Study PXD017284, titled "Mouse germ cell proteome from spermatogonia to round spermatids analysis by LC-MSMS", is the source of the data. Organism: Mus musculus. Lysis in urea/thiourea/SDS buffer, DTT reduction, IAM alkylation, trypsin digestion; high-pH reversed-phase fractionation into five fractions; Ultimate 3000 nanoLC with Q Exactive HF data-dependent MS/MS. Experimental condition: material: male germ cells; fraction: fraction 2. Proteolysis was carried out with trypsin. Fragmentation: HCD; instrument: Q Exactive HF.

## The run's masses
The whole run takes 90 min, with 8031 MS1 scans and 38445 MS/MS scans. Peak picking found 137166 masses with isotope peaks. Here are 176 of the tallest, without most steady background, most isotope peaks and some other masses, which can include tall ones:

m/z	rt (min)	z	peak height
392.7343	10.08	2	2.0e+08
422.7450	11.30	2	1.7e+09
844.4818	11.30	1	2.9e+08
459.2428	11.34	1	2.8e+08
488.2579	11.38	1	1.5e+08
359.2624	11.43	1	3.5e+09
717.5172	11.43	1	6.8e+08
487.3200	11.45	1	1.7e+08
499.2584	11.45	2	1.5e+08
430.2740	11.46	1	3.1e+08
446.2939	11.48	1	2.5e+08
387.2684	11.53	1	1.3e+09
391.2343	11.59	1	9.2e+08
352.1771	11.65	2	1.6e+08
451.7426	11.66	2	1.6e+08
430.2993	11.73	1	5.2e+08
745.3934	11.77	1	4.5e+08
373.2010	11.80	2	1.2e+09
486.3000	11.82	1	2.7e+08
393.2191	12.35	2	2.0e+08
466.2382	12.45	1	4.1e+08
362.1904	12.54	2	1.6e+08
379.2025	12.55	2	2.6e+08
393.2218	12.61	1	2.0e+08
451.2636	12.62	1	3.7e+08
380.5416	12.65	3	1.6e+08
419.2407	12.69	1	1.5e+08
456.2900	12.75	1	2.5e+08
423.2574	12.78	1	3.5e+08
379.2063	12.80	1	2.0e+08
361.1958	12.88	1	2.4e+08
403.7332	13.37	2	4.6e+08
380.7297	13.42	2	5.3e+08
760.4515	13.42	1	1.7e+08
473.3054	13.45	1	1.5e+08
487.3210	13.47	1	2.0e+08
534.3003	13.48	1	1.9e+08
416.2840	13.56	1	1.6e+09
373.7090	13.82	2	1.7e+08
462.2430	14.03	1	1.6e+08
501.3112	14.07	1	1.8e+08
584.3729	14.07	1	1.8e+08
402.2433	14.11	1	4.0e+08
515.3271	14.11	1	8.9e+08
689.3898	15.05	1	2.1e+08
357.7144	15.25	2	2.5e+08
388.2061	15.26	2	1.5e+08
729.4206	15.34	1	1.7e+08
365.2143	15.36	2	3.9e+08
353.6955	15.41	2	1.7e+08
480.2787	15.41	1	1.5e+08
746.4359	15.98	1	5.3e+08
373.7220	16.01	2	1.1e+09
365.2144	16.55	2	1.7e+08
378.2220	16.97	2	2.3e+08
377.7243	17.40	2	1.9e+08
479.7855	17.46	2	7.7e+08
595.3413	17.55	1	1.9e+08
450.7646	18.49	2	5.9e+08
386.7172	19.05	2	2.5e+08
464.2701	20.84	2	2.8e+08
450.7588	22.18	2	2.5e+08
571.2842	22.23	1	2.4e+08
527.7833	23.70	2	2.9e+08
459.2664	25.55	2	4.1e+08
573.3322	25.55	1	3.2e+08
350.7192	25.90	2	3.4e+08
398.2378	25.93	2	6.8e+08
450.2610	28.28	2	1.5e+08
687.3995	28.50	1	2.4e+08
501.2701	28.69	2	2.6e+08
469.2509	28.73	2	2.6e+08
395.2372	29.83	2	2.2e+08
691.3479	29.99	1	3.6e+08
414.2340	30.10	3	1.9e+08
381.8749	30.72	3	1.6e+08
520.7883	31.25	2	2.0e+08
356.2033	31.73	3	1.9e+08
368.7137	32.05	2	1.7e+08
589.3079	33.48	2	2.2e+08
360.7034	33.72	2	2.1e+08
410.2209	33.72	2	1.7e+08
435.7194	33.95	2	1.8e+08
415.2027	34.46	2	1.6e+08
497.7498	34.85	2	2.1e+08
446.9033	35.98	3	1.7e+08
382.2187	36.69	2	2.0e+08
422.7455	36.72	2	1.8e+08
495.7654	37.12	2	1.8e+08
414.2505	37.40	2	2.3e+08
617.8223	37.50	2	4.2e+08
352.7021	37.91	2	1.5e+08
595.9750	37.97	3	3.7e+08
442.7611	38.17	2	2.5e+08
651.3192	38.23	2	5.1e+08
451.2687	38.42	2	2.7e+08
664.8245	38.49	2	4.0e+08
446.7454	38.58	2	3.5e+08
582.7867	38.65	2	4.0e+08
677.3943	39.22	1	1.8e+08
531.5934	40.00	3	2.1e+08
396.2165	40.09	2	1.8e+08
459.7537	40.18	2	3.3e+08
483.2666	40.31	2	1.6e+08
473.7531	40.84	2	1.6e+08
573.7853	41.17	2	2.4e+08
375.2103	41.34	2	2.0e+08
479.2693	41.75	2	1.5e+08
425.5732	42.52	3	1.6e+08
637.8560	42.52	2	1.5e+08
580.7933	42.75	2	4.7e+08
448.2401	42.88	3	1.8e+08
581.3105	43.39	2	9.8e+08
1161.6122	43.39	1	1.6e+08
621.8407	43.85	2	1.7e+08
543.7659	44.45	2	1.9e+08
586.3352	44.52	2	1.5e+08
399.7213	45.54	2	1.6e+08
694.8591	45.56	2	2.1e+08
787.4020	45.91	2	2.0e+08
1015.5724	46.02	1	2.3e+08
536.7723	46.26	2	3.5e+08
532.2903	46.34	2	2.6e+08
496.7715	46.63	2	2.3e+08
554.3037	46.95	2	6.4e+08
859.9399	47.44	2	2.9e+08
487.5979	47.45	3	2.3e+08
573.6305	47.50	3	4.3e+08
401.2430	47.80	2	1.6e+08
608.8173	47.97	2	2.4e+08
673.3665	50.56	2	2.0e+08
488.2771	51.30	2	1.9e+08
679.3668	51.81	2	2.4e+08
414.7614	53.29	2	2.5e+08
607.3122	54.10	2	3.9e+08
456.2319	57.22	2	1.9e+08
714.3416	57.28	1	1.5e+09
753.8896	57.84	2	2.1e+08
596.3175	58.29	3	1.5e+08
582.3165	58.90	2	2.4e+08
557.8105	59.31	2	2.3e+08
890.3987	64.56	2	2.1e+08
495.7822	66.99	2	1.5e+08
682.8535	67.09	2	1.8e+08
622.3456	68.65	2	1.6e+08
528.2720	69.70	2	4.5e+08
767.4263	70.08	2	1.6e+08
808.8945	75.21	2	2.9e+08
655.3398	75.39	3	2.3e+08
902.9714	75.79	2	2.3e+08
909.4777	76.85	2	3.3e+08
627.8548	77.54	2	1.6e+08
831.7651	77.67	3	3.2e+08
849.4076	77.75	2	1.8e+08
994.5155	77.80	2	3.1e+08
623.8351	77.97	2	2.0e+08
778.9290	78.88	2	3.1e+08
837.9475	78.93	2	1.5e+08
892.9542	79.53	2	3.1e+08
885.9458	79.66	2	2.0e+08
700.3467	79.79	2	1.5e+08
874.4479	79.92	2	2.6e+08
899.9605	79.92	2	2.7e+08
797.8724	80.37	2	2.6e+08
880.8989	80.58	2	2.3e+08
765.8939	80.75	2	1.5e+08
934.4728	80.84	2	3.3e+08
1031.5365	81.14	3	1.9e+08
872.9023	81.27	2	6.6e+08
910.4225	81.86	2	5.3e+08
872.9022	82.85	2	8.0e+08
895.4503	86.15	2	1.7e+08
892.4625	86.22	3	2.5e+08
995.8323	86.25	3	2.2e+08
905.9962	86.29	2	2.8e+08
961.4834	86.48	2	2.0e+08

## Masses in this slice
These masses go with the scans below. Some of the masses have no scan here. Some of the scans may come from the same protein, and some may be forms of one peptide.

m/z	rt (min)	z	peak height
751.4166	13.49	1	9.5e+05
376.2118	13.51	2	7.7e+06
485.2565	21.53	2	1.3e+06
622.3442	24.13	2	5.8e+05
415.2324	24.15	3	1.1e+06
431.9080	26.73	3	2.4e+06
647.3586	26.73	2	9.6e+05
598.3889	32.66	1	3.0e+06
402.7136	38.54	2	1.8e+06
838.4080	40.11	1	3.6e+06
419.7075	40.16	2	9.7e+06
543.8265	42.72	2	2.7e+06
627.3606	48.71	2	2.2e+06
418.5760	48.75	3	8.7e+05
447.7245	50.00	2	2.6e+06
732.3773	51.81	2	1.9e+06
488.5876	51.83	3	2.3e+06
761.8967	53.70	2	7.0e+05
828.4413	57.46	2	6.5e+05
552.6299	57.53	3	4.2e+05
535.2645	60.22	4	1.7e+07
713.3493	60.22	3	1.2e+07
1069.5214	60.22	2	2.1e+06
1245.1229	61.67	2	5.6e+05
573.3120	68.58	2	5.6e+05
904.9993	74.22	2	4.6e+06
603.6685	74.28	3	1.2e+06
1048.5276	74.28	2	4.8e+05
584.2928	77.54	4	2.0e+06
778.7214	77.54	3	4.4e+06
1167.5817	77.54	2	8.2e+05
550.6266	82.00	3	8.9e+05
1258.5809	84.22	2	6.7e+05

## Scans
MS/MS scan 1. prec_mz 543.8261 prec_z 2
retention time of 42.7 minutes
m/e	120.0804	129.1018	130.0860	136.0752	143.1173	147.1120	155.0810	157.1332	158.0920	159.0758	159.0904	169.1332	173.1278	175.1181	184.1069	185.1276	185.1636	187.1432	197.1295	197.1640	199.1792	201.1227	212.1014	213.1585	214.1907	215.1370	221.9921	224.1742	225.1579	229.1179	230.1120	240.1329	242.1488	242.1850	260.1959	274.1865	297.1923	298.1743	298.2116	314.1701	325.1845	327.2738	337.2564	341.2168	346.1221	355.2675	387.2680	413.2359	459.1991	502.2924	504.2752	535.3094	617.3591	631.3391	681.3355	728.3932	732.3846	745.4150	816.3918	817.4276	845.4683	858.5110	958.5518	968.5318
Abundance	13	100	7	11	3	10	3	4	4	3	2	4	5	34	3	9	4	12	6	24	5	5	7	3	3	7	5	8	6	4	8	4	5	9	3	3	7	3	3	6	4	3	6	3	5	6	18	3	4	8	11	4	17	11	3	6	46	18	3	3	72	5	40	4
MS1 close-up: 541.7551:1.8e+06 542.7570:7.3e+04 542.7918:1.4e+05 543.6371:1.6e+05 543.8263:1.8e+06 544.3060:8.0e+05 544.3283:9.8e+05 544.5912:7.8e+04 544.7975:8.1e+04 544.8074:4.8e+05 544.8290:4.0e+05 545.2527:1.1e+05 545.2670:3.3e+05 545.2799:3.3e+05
Peptide matches:
  KLITEDLVR | 75%
Marked peaks: y1 at 175.1181, y2 at 274.1865, y3 at 387.2680, y4 at 502.2924, y5 at 631.3391, y6 at 732.3846, y7 at 845.4683, y8 at 958.5518, b2 at 242.1850, b3 at 355.2675, y1-NH3 at 158.0920, b2-H2O at 224.1742, b2-NH3 at 225.1579, b3-H2O at 337.2564, a2 at 214.1907, a3 at 327.2738, precursor-NH3(2+) at 535.3094, internal LV-CO at 185.1636, internal IT-CO at 187.1432, internal IT-H2O at 197.1295, internal DL-CO at 201.1227, internal LV at 213.1585, internal IT at 215.1370, internal DL at 229.1179, internal TED at 346.1221

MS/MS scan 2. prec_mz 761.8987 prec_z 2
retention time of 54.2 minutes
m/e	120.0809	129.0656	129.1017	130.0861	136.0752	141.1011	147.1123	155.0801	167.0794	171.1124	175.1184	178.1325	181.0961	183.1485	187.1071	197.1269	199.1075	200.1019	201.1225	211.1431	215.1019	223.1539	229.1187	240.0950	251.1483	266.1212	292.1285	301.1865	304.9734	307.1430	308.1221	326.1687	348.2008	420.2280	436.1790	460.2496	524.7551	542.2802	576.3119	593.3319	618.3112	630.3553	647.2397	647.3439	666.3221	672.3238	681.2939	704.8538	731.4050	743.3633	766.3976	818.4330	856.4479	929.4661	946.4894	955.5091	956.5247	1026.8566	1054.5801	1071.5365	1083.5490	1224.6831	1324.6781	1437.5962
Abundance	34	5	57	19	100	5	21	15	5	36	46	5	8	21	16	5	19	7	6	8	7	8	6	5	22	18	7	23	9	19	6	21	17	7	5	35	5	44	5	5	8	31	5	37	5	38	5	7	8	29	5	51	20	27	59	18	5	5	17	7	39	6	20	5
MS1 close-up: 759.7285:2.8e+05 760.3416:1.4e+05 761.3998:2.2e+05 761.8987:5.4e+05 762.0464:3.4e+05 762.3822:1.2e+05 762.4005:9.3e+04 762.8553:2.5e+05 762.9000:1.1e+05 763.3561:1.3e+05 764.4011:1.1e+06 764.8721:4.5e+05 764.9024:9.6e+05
Peptide matches:
  LDPLHQSLNLSER with an M+1 precursor | 99%
Protein: Sentrin-specific protease 7 (Senp7, Q8BUH8)
Marked peaks: y1 at 175.1184, y5 at 618.3112, y6 at 731.4050, y7 at 818.4330, y8 at 946.4894, y9 at 1083.5490, y9(2+) at 542.2802, y11(2+) at 647.3439, y12(2+) at 704.8538, b2 at 229.1187, b3 at 326.1687, b5 at 576.3119, y8-NH3 at 929.4661, a2 at 201.1225, internal PLH at 348.2008

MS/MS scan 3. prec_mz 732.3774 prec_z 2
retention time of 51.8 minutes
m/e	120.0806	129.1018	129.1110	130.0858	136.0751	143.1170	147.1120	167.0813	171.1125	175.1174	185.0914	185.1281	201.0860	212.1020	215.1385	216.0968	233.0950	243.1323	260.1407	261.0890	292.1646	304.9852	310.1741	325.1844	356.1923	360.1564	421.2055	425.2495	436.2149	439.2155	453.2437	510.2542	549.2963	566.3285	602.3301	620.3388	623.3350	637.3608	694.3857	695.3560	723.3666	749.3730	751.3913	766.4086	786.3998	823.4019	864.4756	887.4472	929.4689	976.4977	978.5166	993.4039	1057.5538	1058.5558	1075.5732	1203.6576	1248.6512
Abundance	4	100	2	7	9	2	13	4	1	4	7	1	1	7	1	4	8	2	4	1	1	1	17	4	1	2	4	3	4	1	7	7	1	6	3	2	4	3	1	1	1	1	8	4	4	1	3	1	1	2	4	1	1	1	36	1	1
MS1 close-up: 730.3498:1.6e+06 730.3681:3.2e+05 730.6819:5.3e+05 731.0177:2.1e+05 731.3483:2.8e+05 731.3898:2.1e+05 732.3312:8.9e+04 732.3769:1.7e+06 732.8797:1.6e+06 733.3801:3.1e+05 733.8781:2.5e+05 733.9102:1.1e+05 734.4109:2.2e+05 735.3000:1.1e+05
Peptide matches:
  EMKPNLGAIAEYK | 99%
Protein: Structural maintenance of chromosomes protein 4 (Smc4, Q8CG47)
Marked peaks: y1 at 147.1120, y2 at 310.1741, y3 at 439.2155, y4 at 510.2542, y5 at 623.3350, y7 at 751.3913, y8 at 864.4756, y9 at 978.5166, y10 at 1075.5732, y11 at 1203.6576, y11(2+) at 602.3301, b2 at 261.0890, y1-H2O at 129.1018, y1-NH3 at 130.0858, y2-H2O at 292.1646, y3-H2O at 421.2055, y10-H2O at 1057.5538, y10-NH3 at 1058.5558, b6-H2O at 695.3560, b8-H2O at 823.4019, a2 at 233.0950, precursor-H2O(2+) at 723.3666, internal LG-CO at 143.1170, internal LG at 171.1125, internal AI at 185.1281, internal AE at 201.0860, internal PN at 212.1020, internal MK at 260.1407, internal PNL at 325.1844, internal NLGA at 356.1923, internal PNLGA at 453.2437, internal PNLGAI at 566.3285, immonium Y at 136.0751

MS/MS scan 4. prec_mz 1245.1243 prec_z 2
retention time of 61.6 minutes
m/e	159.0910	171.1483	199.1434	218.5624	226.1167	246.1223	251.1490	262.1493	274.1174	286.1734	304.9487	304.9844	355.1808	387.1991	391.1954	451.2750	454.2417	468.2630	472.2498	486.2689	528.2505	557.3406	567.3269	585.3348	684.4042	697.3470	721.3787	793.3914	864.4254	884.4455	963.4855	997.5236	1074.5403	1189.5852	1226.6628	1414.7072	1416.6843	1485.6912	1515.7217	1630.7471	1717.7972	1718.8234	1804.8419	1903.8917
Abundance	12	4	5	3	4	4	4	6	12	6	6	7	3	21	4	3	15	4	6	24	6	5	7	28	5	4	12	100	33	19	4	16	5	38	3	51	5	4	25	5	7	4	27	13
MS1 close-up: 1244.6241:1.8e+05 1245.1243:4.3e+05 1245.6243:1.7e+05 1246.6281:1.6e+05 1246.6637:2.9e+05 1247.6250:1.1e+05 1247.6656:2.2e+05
Peptide matches:
  VVSWLVSSDTPQPEVAPPAHESR with an M+1 precursor | 99%
Protein: Segment polarity protein dishevelled homolog DVL-2 (Dvl2, Q60838)
Marked peaks: y2 at 262.1493, y3 at 391.1954, y4 at 528.2505, y7 at 793.3914, y8 at 864.4254, y9 at 963.4855, y11 at 1189.5852, y13 at 1414.7072, y14 at 1515.7217, y15 at 1630.7471, y16 at 1717.7972, y17 at 1804.8419, y18 at 1903.8917, b2 at 199.1434, b3 at 286.1734, b4 at 472.2498, b5 at 585.3348, b6 at 684.4042, b10 at 1074.5403, b4-H2O at 454.2417, b5-H2O at 567.3269, a2 at 171.1483, a5 at 557.3406, internal PQ at 226.1167, internal SW-CO at 246.1223, internal SW at 274.1174, internal SWL at 387.1991, internal VSWL at 486.2689, immonium W at 159.0910

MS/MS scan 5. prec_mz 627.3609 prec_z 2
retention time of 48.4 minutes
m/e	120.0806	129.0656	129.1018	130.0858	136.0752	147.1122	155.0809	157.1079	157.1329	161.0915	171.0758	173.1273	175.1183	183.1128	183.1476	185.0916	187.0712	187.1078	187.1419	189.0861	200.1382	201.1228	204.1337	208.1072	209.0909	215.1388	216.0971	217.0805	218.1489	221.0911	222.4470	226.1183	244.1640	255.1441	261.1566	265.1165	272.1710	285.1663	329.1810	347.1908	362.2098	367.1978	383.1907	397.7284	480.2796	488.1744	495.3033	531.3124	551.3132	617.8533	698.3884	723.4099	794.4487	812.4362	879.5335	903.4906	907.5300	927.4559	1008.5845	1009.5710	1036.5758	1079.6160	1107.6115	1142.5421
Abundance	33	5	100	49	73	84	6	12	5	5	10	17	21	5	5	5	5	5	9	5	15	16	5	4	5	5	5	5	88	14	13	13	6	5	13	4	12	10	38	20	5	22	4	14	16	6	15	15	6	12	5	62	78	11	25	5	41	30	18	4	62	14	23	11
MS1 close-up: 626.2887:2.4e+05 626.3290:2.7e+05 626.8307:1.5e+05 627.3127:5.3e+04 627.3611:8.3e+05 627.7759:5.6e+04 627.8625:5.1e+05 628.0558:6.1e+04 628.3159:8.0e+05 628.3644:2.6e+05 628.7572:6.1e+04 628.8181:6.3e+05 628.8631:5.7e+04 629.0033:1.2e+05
Peptide matches:
  RQPILDAIEAK | 99%
Protein: Serine/threonine-protein kinase 4 (Stk4, Q9JI11)
Marked peaks: y1 at 147.1122, y2 at 218.1489, y3 at 347.1908, y5 at 531.3124, b2 at 285.1663, b4 at 495.3033, b6 at 723.4099, b6(2+) at 362.2098, b7 at 794.4487, b7(2+) at 397.7284, b8 at 907.5300, b9 at 1036.5758, b10 at 1107.6115, y1-H2O at 129.1018, y1-NH3 at 130.0858, y2-H2O at 200.1382, y2-NH3 at 201.1228, y3-H2O at 329.1810, a8 at 879.5335, a9 at 1008.5845, a10 at 1079.6160, internal DA at 187.0712, internal QP at 226.1183

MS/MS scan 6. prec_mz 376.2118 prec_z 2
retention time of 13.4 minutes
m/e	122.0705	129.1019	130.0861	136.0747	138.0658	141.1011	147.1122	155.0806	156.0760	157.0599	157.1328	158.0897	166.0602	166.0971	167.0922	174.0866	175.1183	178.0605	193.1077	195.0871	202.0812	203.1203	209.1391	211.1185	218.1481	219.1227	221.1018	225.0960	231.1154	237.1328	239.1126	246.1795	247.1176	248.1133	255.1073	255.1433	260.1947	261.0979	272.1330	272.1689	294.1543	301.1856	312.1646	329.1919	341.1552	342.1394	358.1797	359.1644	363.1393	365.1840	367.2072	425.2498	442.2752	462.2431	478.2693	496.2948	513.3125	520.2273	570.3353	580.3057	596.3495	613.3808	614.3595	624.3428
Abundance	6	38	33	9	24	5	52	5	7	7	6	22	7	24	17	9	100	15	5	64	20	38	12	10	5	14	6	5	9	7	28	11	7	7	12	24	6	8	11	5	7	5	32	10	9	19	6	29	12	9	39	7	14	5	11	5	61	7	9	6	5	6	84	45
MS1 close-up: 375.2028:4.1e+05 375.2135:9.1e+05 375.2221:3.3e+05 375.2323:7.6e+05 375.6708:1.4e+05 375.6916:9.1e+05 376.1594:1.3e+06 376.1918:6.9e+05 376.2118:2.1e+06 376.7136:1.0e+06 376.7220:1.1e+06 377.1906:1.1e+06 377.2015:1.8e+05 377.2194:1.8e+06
Peptide matches:
  HTALGPR | 99%
Protein: G-protein-signaling modulator 3 (Gpsm3, Q3U1Z5)
Marked peaks: y1 at 175.1183, y2 at 272.1689, y3 at 329.1919, y4 at 442.2752, y5 at 513.3125, y6 at 614.3595, b2 at 239.1126, y1-NH3 at 158.0897, y2-NH3 at 255.1433, y3-NH3 at 312.1646, y4-NH3 at 425.2498, y6-H2O at 596.3495, b2-H2O at 221.1018, b5-H2O at 462.2431, a2 at 211.1185, precursor-H2O(2+) at 367.2072, internal GP at 155.0806

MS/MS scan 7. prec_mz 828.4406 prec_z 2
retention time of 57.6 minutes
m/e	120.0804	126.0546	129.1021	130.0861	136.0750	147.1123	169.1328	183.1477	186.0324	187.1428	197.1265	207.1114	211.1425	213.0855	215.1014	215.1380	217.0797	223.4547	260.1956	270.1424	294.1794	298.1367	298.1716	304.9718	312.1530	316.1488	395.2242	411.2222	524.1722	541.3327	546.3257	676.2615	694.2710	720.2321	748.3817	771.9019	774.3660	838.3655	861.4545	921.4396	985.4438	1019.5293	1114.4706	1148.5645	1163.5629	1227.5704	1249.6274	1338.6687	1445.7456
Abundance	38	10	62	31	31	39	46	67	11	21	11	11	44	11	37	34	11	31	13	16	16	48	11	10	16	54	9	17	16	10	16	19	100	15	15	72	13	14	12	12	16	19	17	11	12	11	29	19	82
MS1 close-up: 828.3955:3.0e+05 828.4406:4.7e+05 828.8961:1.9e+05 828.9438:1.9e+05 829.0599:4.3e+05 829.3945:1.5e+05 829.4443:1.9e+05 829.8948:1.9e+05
Peptide matches:
  IPPVTEASLSDTANLK | 99%
Protein: Sentrin-specific protease 7 (Senp7, Q8BUH8)
Marked peaks: y1 at 147.1123, y2 at 260.1956, y5 at 546.3257, y7 at 748.3817, y8 at 861.4545, y10 at 1019.5293, y11 at 1148.5645, y12 at 1249.6274, y14 at 1445.7456, y15(2+) at 771.9019, b2 at 211.1425, y1-H2O at 129.1021, y1-NH3 at 130.0861, a2 at 183.1477, internal PPV at 294.1794, internal PPVT at 395.2242
Probably co-isolated: VDTILEFSQNM[Oxidation]NTK, charge 2, m/z 828.40; its peaks: b2 at 215.1014, b3 at 316.1488, y7 at 838.3655, y8 at 985.4438, y10 at 1227.5704

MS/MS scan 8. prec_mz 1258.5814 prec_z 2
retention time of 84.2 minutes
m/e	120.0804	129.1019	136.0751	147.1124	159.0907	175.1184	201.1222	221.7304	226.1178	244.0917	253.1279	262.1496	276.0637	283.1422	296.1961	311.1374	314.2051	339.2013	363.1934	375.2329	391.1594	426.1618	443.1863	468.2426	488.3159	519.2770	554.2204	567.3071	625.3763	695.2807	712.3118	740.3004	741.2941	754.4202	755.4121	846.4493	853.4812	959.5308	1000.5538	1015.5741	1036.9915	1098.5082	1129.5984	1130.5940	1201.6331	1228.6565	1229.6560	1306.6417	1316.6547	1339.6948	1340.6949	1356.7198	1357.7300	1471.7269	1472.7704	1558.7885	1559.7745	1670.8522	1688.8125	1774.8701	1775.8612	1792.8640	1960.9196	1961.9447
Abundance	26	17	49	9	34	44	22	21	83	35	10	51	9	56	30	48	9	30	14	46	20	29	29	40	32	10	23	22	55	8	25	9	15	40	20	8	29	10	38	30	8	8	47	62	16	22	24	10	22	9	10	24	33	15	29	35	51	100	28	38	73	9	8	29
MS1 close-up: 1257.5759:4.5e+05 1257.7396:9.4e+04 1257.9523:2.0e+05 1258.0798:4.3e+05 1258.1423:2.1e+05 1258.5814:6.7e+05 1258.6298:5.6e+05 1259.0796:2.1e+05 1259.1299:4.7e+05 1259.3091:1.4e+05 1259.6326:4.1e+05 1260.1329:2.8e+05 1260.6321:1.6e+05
Peptide matches:
  YFDQWSESDQVEFVEHLISR with an M+2 precursor | 99%
Protein: F-box/WD repeat-containing protein 11 (Fbxw11, Q5SRY7)
Marked peaks: y1 at 175.1184, y2 at 262.1496, y3 at 375.2329, y4 at 488.3159, y5 at 625.3763, y6 at 754.4202, y7 at 853.4812, y8 at 1000.5538, y9 at 1129.5984, y10 at 1228.6565, y11 at 1356.7198, y12 at 1471.7269, y13 at 1558.7885, y15 at 1774.8701, y16 at 1960.9196, b2 at 311.1374, b3 at 426.1618, b4 at 554.2204, b5 at 740.3004, y11-NH3 at 1339.6948, a2 at 283.1422, internal IS at 201.1222, internal DQ at 244.0917, internal LIS-H2O at 296.1961, internal LIS at 314.2051, internal FDQ at 391.1594, immonium F at 120.0804, immonium Y at 136.0751, immonium W at 159.0907, y9 13C at 1130.5940, y10 13C at 1229.6560, y11-NH3 13C at 1340.6949, y11 13C at 1357.7300, y15 13C at 1775.8612

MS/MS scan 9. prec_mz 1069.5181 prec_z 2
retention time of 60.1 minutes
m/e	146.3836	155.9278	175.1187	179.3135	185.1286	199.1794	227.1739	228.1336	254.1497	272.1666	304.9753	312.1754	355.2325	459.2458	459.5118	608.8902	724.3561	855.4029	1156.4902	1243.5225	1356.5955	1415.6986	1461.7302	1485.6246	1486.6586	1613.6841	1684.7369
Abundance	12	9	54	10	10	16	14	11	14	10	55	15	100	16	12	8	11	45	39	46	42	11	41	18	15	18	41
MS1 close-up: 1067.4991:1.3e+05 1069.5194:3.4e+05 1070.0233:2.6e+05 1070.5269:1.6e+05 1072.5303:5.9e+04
Peptide matches:
  ILQVAQELSGEDMHQFHR | 99%
Protein: Translin-associated protein X (Tsnax, Q9QZE7)
Marked peaks: y1 at 175.1187, y2 at 312.1754, y3 at 459.2458, y5 at 724.3561, y6 at 855.4029, y9 at 1156.4902, y10 at 1243.5225, y11 at 1356.5955, y12 at 1485.6246, y13 at 1613.6841, y14 at 1684.7369, b2 at 227.1739, b3 at 355.2325, a2 at 199.1794, internal QV at 228.1336

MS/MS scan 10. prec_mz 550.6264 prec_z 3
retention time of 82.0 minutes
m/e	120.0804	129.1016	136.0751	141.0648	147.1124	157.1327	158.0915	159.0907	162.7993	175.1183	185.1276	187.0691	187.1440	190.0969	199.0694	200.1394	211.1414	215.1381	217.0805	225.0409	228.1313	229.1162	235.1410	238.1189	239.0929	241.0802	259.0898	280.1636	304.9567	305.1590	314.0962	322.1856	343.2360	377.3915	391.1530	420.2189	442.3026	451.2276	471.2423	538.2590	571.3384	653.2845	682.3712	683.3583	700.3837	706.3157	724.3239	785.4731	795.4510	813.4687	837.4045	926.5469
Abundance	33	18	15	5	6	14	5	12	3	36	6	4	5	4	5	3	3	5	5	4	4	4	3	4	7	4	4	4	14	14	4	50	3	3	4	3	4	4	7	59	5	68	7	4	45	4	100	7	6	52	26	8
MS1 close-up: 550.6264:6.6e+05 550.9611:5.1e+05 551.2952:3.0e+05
Peptide matches:
  KTIVEELLADSEFR | 99%
Protein: Deoxynucleotidyltransferase terminal-interacting protein 2 (Dnttip2, Q8R2M2)
Marked peaks: y1 at 175.1183, y2 at 322.1856, y3 at 451.2276, y4 at 538.2590, y5 at 653.2845, y6 at 724.3239, y7 at 837.4045, b3 at 343.2360, b4 at 442.3026, b5 at 571.3384, b6 at 700.3837, b7 at 813.4687, b8 at 926.5469, y1-NH3 at 158.0915, y2-NH3 at 305.1590, y6-H2O at 706.3157, b6-H2O at 682.3712, b6-NH3 at 683.3583, b7-H2O at 795.4510, a7 at 785.4731, internal LA-CO at 157.1327, internal LA at 185.1276, internal AD at 187.0691, internal TI-CO at 187.1440, internal SE-H2O at 199.0694, internal TI at 215.1381, internal SE at 217.0805, internal VE at 229.1162, internal EE-H2O at 241.0802, internal EE at 259.0898, internal IVEE at 471.2423, immonium F at 120.0804

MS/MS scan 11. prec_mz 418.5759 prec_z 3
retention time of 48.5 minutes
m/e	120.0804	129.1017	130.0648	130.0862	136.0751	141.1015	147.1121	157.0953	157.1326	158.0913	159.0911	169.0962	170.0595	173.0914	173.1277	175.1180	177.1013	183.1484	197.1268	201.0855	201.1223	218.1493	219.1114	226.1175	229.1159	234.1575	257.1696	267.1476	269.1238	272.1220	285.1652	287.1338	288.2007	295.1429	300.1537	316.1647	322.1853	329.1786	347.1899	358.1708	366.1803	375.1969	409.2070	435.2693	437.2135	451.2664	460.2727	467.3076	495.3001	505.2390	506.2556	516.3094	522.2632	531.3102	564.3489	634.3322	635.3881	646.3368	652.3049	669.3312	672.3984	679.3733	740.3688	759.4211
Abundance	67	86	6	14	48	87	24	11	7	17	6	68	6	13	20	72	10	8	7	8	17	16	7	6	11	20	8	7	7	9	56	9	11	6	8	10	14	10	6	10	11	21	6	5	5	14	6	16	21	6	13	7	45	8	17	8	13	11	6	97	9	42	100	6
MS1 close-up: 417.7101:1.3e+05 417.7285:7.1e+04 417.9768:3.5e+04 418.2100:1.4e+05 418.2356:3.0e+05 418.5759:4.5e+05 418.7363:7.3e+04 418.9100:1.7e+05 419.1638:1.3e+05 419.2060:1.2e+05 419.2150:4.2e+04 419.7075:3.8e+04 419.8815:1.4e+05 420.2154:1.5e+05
Same neutral mass as scan 5, at another charge and at about the same time. Recurring here: scan 5's b2, b4, y1, y2, y3 and y5.
Peptide matches:
  RQPILDAIEAK | 99%
Protein: Serine/threonine-protein kinase 4 (Stk4, Q9JI11)
Marked peaks: y1 at 147.1121, y2 at 218.1493, y3 at 347.1899, y4 at 460.2727, y5 at 531.3102, y6 at 646.3368, y7 at 759.4211, b2 at 285.1652, b4 at 495.3001, y1-H2O at 129.1017, y1-NH3 at 130.0862, y2-NH3 at 201.1223, y3-H2O at 329.1786, a2 at 257.1696, a4 at 467.3076

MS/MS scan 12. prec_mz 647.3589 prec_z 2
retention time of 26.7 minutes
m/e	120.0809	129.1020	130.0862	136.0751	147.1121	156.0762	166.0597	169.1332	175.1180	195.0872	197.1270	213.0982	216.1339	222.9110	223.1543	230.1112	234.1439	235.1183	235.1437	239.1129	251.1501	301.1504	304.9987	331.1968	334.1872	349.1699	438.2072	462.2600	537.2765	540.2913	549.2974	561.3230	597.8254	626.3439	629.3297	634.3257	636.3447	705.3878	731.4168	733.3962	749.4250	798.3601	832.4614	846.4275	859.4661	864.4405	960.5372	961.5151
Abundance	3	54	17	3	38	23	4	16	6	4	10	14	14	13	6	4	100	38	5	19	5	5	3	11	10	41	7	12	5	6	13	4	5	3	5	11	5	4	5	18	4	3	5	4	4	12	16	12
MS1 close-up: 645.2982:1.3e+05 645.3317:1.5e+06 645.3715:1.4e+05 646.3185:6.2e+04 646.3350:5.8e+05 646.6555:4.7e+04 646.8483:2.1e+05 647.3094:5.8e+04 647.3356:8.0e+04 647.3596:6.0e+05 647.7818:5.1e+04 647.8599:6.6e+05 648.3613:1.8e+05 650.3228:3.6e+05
Peptide matches:
  VPHTQAVVLN[Deamidated]SK | 99%
Protein: Phosphatidylinositol 4-kinase beta (Pi4kb, Q8BKC8)
Marked peaks: y1 at 147.1121, y2 at 234.1439, y3 at 349.1699, y4 at 462.2600, y5 at 561.3230, y7 at 731.4168, y9 at 960.5372, y10(2+) at 549.2974, y11(2+) at 597.8254, b2 at 197.1270, b3 at 334.1872, b6 at 634.3257, b7 at 733.3962, b8 at 832.4614, y1-H2O at 129.1020, y1-NH3 at 130.0862, y2-H2O at 216.1339, y10-H2O(2+) at 540.2913, a2 at 169.1332, internal TQ at 230.1112, internal PH at 235.1183, internal HT at 239.1129, internal TQA at 301.1504, internal HTQA at 438.2072

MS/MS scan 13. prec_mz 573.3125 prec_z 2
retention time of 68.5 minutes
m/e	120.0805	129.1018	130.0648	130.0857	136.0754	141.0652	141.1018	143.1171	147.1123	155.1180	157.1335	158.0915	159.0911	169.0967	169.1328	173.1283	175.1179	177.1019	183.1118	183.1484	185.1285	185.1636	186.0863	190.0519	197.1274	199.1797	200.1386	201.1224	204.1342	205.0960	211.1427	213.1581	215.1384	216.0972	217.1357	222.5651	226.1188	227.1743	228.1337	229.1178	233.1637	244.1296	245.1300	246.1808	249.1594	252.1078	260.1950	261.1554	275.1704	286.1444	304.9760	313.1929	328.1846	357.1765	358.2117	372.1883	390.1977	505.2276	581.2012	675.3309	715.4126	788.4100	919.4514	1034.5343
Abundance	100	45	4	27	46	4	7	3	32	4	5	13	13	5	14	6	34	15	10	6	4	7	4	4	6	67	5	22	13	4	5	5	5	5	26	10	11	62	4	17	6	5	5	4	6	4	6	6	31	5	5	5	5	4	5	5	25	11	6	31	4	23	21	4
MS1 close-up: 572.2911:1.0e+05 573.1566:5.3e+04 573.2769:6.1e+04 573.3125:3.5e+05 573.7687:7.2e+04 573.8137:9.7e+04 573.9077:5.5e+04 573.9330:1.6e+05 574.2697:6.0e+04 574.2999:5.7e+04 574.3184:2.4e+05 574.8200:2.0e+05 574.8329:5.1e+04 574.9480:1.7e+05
Peptide matches:
  LLMLGLDN[Deamidated]AGK | 99%
Protein: ADP-ribosylation factor-like protein 2 (Arl2, Q9D0J4)
Marked peaks: y1 at 147.1123, y2 at 204.1342, y3 at 275.1704, y4 at 390.1977, y5 at 505.2276, y7 at 675.3309, y8 at 788.4100, y9 at 919.4514, b2 at 227.1743, b3 at 358.2117, y1-H2O at 129.1018, y1-NH3 at 130.0857, y4-H2O at 372.1883, a2 at 199.1797

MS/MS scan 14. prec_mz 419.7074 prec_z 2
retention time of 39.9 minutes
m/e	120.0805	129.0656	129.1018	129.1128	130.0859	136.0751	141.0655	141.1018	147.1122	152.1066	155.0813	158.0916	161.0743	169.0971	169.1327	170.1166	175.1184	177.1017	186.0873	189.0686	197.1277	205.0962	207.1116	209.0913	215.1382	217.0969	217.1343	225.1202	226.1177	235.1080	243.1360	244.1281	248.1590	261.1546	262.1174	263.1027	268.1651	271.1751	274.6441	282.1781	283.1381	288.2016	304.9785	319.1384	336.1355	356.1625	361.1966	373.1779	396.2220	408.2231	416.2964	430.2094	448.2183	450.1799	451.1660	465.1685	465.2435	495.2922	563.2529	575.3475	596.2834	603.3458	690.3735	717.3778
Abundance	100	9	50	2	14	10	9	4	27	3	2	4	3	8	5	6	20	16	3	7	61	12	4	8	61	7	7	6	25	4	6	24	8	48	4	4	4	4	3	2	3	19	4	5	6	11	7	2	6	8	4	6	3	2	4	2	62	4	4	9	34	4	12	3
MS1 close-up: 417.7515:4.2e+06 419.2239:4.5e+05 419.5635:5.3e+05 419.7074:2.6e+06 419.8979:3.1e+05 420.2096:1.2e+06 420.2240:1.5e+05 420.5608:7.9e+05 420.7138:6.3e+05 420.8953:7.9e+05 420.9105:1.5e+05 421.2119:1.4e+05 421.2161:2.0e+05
Peptide matches:
  ELMGFNK | 99%
Protein: Structural maintenance of chromosomes protein 4 (Smc4, Q8CG47)
Marked peaks: y1 at 147.1122, y2 at 261.1546, y3 at 408.2231, y4 at 465.2435, y5 at 596.2834, b2 at 243.1360, y1-H2O at 129.1018, y1-NH3 at 130.0859, y2-NH3 at 244.1281, y4-NH3 at 448.2183, b2-H2O at 225.1202, b3-H2O at 356.1625, a2 at 215.1382, internal MG-CO at 161.0743, internal GF-CO at 177.1017, internal MG at 189.0686, internal GF at 205.0962, internal FN at 262.1174, internal GFN at 319.1384, internal MGF at 336.1355, internal MGFN at 450.1799, immonium F at 120.0805

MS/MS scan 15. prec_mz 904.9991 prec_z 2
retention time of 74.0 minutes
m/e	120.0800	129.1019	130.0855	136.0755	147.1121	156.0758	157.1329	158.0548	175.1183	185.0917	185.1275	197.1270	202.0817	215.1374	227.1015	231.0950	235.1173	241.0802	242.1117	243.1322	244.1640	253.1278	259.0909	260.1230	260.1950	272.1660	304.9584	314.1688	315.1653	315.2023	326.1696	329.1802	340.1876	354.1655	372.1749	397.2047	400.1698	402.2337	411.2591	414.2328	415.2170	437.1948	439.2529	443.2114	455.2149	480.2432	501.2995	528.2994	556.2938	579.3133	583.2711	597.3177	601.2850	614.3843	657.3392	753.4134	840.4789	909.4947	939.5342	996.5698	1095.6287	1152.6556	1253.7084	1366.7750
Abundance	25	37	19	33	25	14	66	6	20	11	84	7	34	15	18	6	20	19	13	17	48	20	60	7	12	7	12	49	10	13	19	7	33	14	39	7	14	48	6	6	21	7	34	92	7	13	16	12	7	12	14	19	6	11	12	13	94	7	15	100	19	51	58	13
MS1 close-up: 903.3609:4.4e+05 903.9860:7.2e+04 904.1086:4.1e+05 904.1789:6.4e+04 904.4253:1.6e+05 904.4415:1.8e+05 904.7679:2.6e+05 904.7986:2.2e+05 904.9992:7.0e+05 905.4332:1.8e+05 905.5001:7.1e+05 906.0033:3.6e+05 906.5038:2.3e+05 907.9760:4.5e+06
Peptide matches:
  AIEEITGVGVPELVSAPK | 99%
Protein: Fanconi anemia group D2 protein homolog (Fancd2, Q80V62)
Marked peaks: y1 at 147.1121, y2 at 244.1640, y3 at 315.2023, y4 at 402.2337, y5 at 501.2995, y6 at 614.3843, y8 at 840.4789, y9 at 939.5342, y10 at 996.5698, y11 at 1095.6287, y12 at 1152.6556, y13 at 1253.7084, y14 at 1366.7750, b2 at 185.1275, b3 at 314.1688, b4 at 443.2114, b5 at 556.2938, b6 at 657.3392, y1-H2O at 129.1019, y1-NH3 at 130.0855, a2 at 157.1329, a4 at 415.2170, a5 at 528.2994, internal VP at 197.1270, internal IT at 215.1374, internal PE at 227.1015, internal EE-CO at 231.0950, internal EE-H2O at 241.0802, internal IE at 243.1322, internal EE at 259.0909, internal TGVG at 315.1653, internal VPE at 326.1696, internal PEL at 340.1876, internal IEE-H2O at 354.1655, internal IEE at 372.1749, internal VPEL at 439.2529, internal PELVSA at 597.3177

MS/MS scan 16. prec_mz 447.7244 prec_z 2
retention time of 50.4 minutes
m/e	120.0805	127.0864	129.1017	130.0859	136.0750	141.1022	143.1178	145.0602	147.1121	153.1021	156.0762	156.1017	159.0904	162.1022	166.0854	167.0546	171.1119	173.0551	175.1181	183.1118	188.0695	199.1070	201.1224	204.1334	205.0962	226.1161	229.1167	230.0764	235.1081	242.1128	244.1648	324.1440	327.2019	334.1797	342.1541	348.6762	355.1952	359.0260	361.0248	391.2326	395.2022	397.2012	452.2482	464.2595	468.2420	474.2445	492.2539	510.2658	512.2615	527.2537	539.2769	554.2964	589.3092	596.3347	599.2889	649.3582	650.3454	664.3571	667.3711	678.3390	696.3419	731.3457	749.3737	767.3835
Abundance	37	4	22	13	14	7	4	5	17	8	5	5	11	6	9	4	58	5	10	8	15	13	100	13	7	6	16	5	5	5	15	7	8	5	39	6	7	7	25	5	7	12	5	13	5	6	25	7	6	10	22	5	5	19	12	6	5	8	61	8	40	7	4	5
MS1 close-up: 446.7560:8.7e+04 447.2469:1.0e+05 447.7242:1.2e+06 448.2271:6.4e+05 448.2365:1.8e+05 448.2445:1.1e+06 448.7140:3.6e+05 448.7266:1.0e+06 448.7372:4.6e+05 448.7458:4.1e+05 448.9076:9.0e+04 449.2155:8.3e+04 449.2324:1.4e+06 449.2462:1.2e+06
Peptide matches:
  TPPSGLHW | 99%
Protein: Polymerase delta-interacting protein 2 (Poldip2, Q91VA6)
Marked peaks: y1 at 205.0962, y2 at 342.1541, y4 at 512.2615, y5 at 599.2889, y6 at 696.3419, y6(2+) at 348.6762, y7(2+) at 397.2012, b2 at 199.1070, y2-H2O at 324.1440, y6-H2O at 678.3390, a2 at 171.1119, internal PSG at 242.1128, internal PSGL at 355.1952, internal SGLH at 395.2022, internal PPSGL at 452.2482, internal PSGLH at 492.2539, internal PPSGLH at 589.3092, immonium W at 159.0904

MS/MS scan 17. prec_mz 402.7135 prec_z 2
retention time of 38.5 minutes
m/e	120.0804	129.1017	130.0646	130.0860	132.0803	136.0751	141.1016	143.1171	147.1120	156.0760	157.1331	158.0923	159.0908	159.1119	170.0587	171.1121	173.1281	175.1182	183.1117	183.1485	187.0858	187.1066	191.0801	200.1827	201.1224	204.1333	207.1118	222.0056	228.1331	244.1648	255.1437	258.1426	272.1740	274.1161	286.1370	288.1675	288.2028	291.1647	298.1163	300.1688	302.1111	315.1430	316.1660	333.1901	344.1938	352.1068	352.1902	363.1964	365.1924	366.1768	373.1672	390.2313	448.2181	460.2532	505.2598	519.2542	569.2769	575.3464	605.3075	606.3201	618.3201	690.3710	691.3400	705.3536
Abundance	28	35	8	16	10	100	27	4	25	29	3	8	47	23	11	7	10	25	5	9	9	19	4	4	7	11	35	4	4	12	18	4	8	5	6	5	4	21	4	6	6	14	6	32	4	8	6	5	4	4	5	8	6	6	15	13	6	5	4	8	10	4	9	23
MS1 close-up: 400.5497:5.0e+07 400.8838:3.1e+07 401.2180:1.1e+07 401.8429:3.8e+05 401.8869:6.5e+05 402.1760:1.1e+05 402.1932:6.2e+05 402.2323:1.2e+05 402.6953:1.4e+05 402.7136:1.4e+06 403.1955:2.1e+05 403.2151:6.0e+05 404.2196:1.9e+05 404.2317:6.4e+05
Peptide matches:
  VSVADWK | 95%
Protein: Eukaryotic translation initiation factor 2-alpha kinase 3 (Eif2ak3, Q9Z2B5)
Marked peaks: y1 at 147.1120, y2 at 333.1901, y3 at 448.2181, y4 at 519.2542, y5 at 618.3201, y6 at 705.3536, b2 at 187.1066, y1-H2O at 129.1017, y1-NH3 at 130.0860, y2-NH3 at 316.1660, a2 at 159.1119, internal SVA at 258.1426, internal VAD at 286.1370, internal SVAD at 373.1672, immonium W at 159.0908

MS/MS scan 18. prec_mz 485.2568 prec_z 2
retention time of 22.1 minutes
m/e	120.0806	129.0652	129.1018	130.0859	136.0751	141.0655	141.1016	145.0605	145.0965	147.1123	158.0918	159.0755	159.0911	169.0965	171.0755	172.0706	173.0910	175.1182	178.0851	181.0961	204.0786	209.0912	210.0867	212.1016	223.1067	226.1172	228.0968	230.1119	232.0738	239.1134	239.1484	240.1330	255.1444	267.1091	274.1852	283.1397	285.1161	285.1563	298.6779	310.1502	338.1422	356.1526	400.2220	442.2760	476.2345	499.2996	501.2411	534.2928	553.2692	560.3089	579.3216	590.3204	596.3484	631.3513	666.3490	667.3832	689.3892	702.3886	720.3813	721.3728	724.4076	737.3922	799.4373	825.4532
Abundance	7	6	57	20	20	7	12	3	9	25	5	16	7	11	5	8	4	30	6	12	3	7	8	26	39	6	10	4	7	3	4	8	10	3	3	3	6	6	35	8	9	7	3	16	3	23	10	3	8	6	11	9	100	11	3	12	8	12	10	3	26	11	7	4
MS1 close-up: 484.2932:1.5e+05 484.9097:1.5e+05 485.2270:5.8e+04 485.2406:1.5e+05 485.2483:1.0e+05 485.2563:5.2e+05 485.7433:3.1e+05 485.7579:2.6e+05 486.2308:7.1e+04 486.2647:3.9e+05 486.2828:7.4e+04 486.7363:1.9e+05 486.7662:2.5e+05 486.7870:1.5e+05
Peptide matches:
  GSTGAPPNLR | 99%
Protein: Segment polarity protein dishevelled homolog DVL-2 (Dvl2, Q60838)
Marked peaks: y1 at 175.1182, y4 at 499.2996, y5 at 596.3484, y5(2+) at 298.6779, y6 at 667.3832, y7 at 724.4076, y8 at 825.4532, b2 at 145.0605, y1-NH3 at 158.0918, y5-NH3 at 579.3216, b3-H2O at 228.0968, b4-H2O at 285.1161, b5-H2O at 356.1526, internal TGA-H2O at 212.1016, internal GAP at 226.1172, internal TGA at 230.1119

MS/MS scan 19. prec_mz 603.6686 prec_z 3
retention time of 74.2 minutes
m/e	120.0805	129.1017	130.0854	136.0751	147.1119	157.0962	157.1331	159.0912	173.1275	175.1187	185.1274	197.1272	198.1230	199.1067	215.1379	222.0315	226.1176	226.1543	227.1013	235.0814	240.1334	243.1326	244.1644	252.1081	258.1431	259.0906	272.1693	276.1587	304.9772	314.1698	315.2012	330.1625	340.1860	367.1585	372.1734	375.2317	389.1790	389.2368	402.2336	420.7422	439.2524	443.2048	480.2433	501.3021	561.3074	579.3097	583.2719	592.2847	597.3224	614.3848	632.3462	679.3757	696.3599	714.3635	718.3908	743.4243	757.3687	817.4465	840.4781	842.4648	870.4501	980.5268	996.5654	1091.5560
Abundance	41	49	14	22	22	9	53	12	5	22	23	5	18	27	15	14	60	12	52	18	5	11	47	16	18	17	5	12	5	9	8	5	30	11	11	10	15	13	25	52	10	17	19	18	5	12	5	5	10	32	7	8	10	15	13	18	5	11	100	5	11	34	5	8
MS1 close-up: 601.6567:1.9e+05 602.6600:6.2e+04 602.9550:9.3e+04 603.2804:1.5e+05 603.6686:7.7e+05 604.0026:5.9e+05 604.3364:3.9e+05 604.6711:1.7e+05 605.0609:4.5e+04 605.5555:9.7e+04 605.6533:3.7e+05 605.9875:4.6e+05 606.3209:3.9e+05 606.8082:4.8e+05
The same neutral mass as scan 15, in a different charge state and at about the same time. The peaks in common include scan 15's y1, y2, y3, y4, y5, y6, y8 and y10.
Peptide matches:
  AIEEITGVGVPELVSAPK | 99%
Protein: Fanconi anemia group D2 protein homolog (Fancd2, Q80V62)
Marked peaks: y1 at 147.1119, y2 at 244.1644, y3 at 315.2012, y4 at 402.2336, y5 at 501.3021, y6 at 614.3848, y7 at 743.4243, y8 at 840.4781, y8(2+) at 420.7422, y10 at 996.5654, b2 at 185.1274, b3 at 314.1698, b7 at 714.3635, b9 at 870.4501, y1-H2O at 129.1017, y1-NH3 at 130.0854, y2-H2O at 226.1543, a2 at 157.1331, internal TGV-H2O at 240.1334, internal TGV at 258.1431, internal PEL at 340.1860, internal IEE at 372.1734, internal VPEL at 439.2524, internal PELVSA at 597.3224

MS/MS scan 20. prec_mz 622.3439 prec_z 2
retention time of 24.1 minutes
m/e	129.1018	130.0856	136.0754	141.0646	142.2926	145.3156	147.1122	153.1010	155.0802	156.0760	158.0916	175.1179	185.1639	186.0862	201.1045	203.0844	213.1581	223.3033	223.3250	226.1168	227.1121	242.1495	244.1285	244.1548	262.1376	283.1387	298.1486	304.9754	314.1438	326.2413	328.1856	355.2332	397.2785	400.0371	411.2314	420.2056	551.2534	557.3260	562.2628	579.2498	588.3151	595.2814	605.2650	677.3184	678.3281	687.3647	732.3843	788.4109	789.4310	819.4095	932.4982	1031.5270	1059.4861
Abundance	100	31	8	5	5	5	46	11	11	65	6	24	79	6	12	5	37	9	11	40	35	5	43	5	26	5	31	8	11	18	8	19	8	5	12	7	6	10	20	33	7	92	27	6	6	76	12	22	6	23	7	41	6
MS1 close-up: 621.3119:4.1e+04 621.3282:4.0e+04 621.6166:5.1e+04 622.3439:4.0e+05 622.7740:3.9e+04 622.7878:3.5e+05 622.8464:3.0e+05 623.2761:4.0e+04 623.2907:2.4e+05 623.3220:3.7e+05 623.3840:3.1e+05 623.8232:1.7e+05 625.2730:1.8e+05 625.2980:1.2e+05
Peptide matches:
  VIDKTPGLSADK | 99%
Protein: Deoxynucleotidyltransferase terminal-interacting protein 2 (Dnttip2, Q8R2M2)
Marked peaks: y1 at 147.1122, y2 at 262.1376, y4 at 420.2056, y7 at 687.3647, y8 at 788.4109, y10 at 1031.5270, b2 at 213.1581, b3 at 328.1856, b5 at 557.3260, y1-H2O at 129.1018, y1-NH3 at 130.0856, y2-H2O at 244.1285, a2 at 185.1639

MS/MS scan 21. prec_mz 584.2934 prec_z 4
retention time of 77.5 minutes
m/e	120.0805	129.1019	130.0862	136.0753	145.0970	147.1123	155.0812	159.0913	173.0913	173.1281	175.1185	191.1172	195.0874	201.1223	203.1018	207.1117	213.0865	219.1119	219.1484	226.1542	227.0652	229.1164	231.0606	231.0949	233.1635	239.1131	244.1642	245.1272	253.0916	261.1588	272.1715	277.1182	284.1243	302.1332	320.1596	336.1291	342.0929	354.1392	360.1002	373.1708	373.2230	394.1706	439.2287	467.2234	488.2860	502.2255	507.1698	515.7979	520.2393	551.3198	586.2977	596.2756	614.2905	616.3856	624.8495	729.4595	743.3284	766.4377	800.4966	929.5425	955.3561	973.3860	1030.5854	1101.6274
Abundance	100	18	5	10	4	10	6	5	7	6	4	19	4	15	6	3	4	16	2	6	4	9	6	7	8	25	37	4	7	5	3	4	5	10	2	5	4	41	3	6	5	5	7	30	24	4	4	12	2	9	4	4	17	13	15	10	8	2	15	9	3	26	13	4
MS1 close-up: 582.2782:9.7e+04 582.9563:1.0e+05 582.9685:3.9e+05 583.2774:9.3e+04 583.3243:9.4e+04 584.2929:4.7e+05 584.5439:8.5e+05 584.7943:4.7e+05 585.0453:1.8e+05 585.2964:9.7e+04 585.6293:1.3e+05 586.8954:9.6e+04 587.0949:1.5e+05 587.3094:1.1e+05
Peptide matches:
  THDIFEDDIFATEAIKPFPK | 99%
Protein: WASH complex subunit 2 (Washc2, Q6PGL7)
Marked peaks: y1 at 147.1123, y2 at 244.1642, y4 at 488.2860, y5 at 616.3856, y6 at 729.4595, y7 at 800.4966, y8 at 929.5425, y9 at 1030.5854, y9(2+) at 515.7979, y10 at 1101.6274, y10(2+) at 551.3198, y11(2+) at 624.8495, b2 at 239.1131, b3 at 354.1392, b4 at 467.2234, b5 at 614.2905, b6 at 743.3284, b8 at 973.3860, y1-H2O at 129.1019, y1-NH3 at 130.0862, y2-H2O at 226.1542, y3-H2O at 373.2230, b3-H2O at 336.1291, b5-H2O at 596.2756, a4 at 439.2287, a5 at 586.2977, internal AT-CO at 145.0970, internal AT-H2O at 155.0812, internal AT at 173.0913, internal FA-CO at 191.1172, internal DI-CO at 201.1223, internal TE-CO at 203.1018, internal TE-H2O at 213.0865, internal FA at 219.1119, internal DI at 229.1164, internal DD at 231.0606, internal TE at 231.0949, internal IF-CO at 233.1635, internal PF at 245.1272, internal HD at 253.0916, internal IF at 261.1588, internal FE at 277.1182, internal ATE-H2O at 284.1243, internal ATE at 302.1332, internal FAT at 320.1596, internal EDD-H2O at 342.0929, internal EDD at 360.1002, internal ATEA at 373.1708, internal FEDD at 507.1698, immonium F at 120.0805

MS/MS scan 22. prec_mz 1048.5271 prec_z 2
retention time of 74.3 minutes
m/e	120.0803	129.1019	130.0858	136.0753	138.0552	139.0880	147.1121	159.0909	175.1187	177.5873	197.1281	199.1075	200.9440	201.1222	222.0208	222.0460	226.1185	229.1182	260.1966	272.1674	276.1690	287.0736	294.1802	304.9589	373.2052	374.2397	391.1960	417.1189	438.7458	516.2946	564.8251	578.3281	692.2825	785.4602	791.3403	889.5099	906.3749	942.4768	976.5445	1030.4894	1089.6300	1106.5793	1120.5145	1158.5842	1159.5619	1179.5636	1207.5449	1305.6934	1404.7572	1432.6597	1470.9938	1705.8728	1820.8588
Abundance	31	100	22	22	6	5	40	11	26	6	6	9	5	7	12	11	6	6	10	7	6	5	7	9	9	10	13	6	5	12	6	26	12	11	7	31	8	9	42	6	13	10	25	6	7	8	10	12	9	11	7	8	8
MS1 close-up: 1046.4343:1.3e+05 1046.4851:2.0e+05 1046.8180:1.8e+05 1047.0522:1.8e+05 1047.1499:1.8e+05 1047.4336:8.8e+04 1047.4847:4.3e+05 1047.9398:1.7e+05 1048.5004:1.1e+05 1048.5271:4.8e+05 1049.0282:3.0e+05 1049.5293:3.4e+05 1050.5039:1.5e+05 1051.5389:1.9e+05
Peptide matches:
  KFN[Deamidated]GEDVDTISPTLGFNIK | 99%
Protein: ADP-ribosylation factor-like protein 2 (Arl2, Q9D0J4)
Marked peaks: y1 at 147.1121, y2 at 260.1966, y3 at 374.2397, y5 at 578.3281, y8 at 889.5099, y9 at 976.5445, y10 at 1089.6300, y12 at 1305.6934, y13 at 1404.7572, y16 at 1705.8728, y17 at 1820.8588, b2 at 276.1690, b3 at 391.1960, b6 at 692.2825, b8 at 906.3749, b10 at 1120.5145, b11 at 1207.5449, y1-H2O at 129.1019, y1-NH3 at 130.0858, internal PT at 199.1075, internal IS at 201.1222, immonium F at 120.0803

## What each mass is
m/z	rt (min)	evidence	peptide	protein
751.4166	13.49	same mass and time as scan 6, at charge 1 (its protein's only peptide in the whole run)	HTALGPR	Gpsm3 (rests on one peptide)
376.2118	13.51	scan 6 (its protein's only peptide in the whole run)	HTALGPR	Gpsm3 (rests on one peptide)
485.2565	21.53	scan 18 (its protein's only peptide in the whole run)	GSTGAPPNLR	Dvl2 (rests on one peptide)
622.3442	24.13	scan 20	VIDKTPGLSADK	Dnttip2
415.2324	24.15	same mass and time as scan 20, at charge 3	VIDKTPGLSADK	Dnttip2
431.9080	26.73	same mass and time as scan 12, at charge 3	VPHTQAVVLN[Deamidated]SK	Pi4kb
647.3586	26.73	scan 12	VPHTQAVVLN[Deamidated]SK	Pi4kb
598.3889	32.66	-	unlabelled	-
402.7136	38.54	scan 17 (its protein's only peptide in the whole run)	VSVADWK	Eif2ak3 (rests on one peptide)
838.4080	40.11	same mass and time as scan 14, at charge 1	ELMGFNK	Smc4
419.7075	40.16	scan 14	ELMGFNK	Smc4
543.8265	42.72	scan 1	KLITEDLVR (uncertain)	-
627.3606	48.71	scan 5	RQPILDAIEAK	Stk4
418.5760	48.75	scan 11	RQPILDAIEAK	Stk4
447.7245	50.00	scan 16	TPPSGLHW	Poldip2
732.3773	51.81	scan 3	EMKPNLGAIAEYK	Smc4
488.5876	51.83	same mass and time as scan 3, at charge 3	EMKPNLGAIAEYK	Smc4
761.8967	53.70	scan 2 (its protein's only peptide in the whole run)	LDPLHQSLNLSER with an M+1 precursor	Senp7 (rests on one peptide)
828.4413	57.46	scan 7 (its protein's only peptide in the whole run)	IPPVTEASLSDTANLK	Senp7 (rests on one peptide)
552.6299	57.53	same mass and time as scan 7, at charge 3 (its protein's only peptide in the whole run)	IPPVTEASLSDTANLK	Senp7 (rests on one peptide)
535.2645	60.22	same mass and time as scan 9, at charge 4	ILQVAQELSGEDMHQFHR	Tsnax
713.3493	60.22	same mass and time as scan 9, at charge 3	ILQVAQELSGEDMHQFHR	Tsnax
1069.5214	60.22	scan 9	ILQVAQELSGEDMHQFHR	Tsnax
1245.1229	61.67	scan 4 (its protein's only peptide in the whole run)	VVSWLVSSDTPQPEVAPPAHESR with an M+1 precursor	Dvl2 (rests on one peptide)
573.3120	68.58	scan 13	LLMLGLDN[Deamidated]AGK	Arl2
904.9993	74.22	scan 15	AIEEITGVGVPELVSAPK	Fancd2
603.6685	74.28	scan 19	AIEEITGVGVPELVSAPK	Fancd2
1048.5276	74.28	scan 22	KFN[Deamidated]GEDVDTISPTLGFNIK	Arl2
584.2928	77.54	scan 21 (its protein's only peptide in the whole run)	THDIFEDDIFATEAIKPFPK	Washc2 (rests on one peptide)
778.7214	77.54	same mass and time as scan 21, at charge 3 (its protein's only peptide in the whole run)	THDIFEDDIFATEAIKPFPK	Washc2 (rests on one peptide)
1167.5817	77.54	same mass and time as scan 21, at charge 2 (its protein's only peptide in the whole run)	THDIFEDDIFATEAIKPFPK	Washc2 (rests on one peptide)
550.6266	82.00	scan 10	KTIVEELLADSEFR	Dnttip2
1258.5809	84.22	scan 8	YFDQWSESDQVEFVEHLISR with an M+2 precursor	Fbxw11

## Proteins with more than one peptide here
- Scans 2 and 7: 2 peptides of Sentrin-specific protease 7 (Senp7, Q8BUH8). These scans cover residues 143-155 and 176-191 of its 1037 residues.
- Scans 3 and 14: 2 peptides of Structural maintenance of chromosomes protein 4 (Smc4, Q8CG47). These scans cover residues 482-488 and 1083-1095 of its 1286 residues.
- Scans 4 and 18: 2 peptides of Segment polarity protein dishevelled homolog DVL-2 (Dvl2, Q60838). These scans cover residues 85-107 and 650-659 of its 736 residues.
- Scans 10 and 20: 2 peptides of Deoxynucleotidyltransferase terminal-interacting protein 2 (Dnttip2, Q8R2M2). These scans cover residues 491-502 and 714-727 of its 758 residues.
- Scans 13 and 22: 2 peptides of ADP-ribosylation factor-like protein 2 (Arl2, Q9D0J4). These scans cover residues 19-29 and 35-53 of its 184 residues.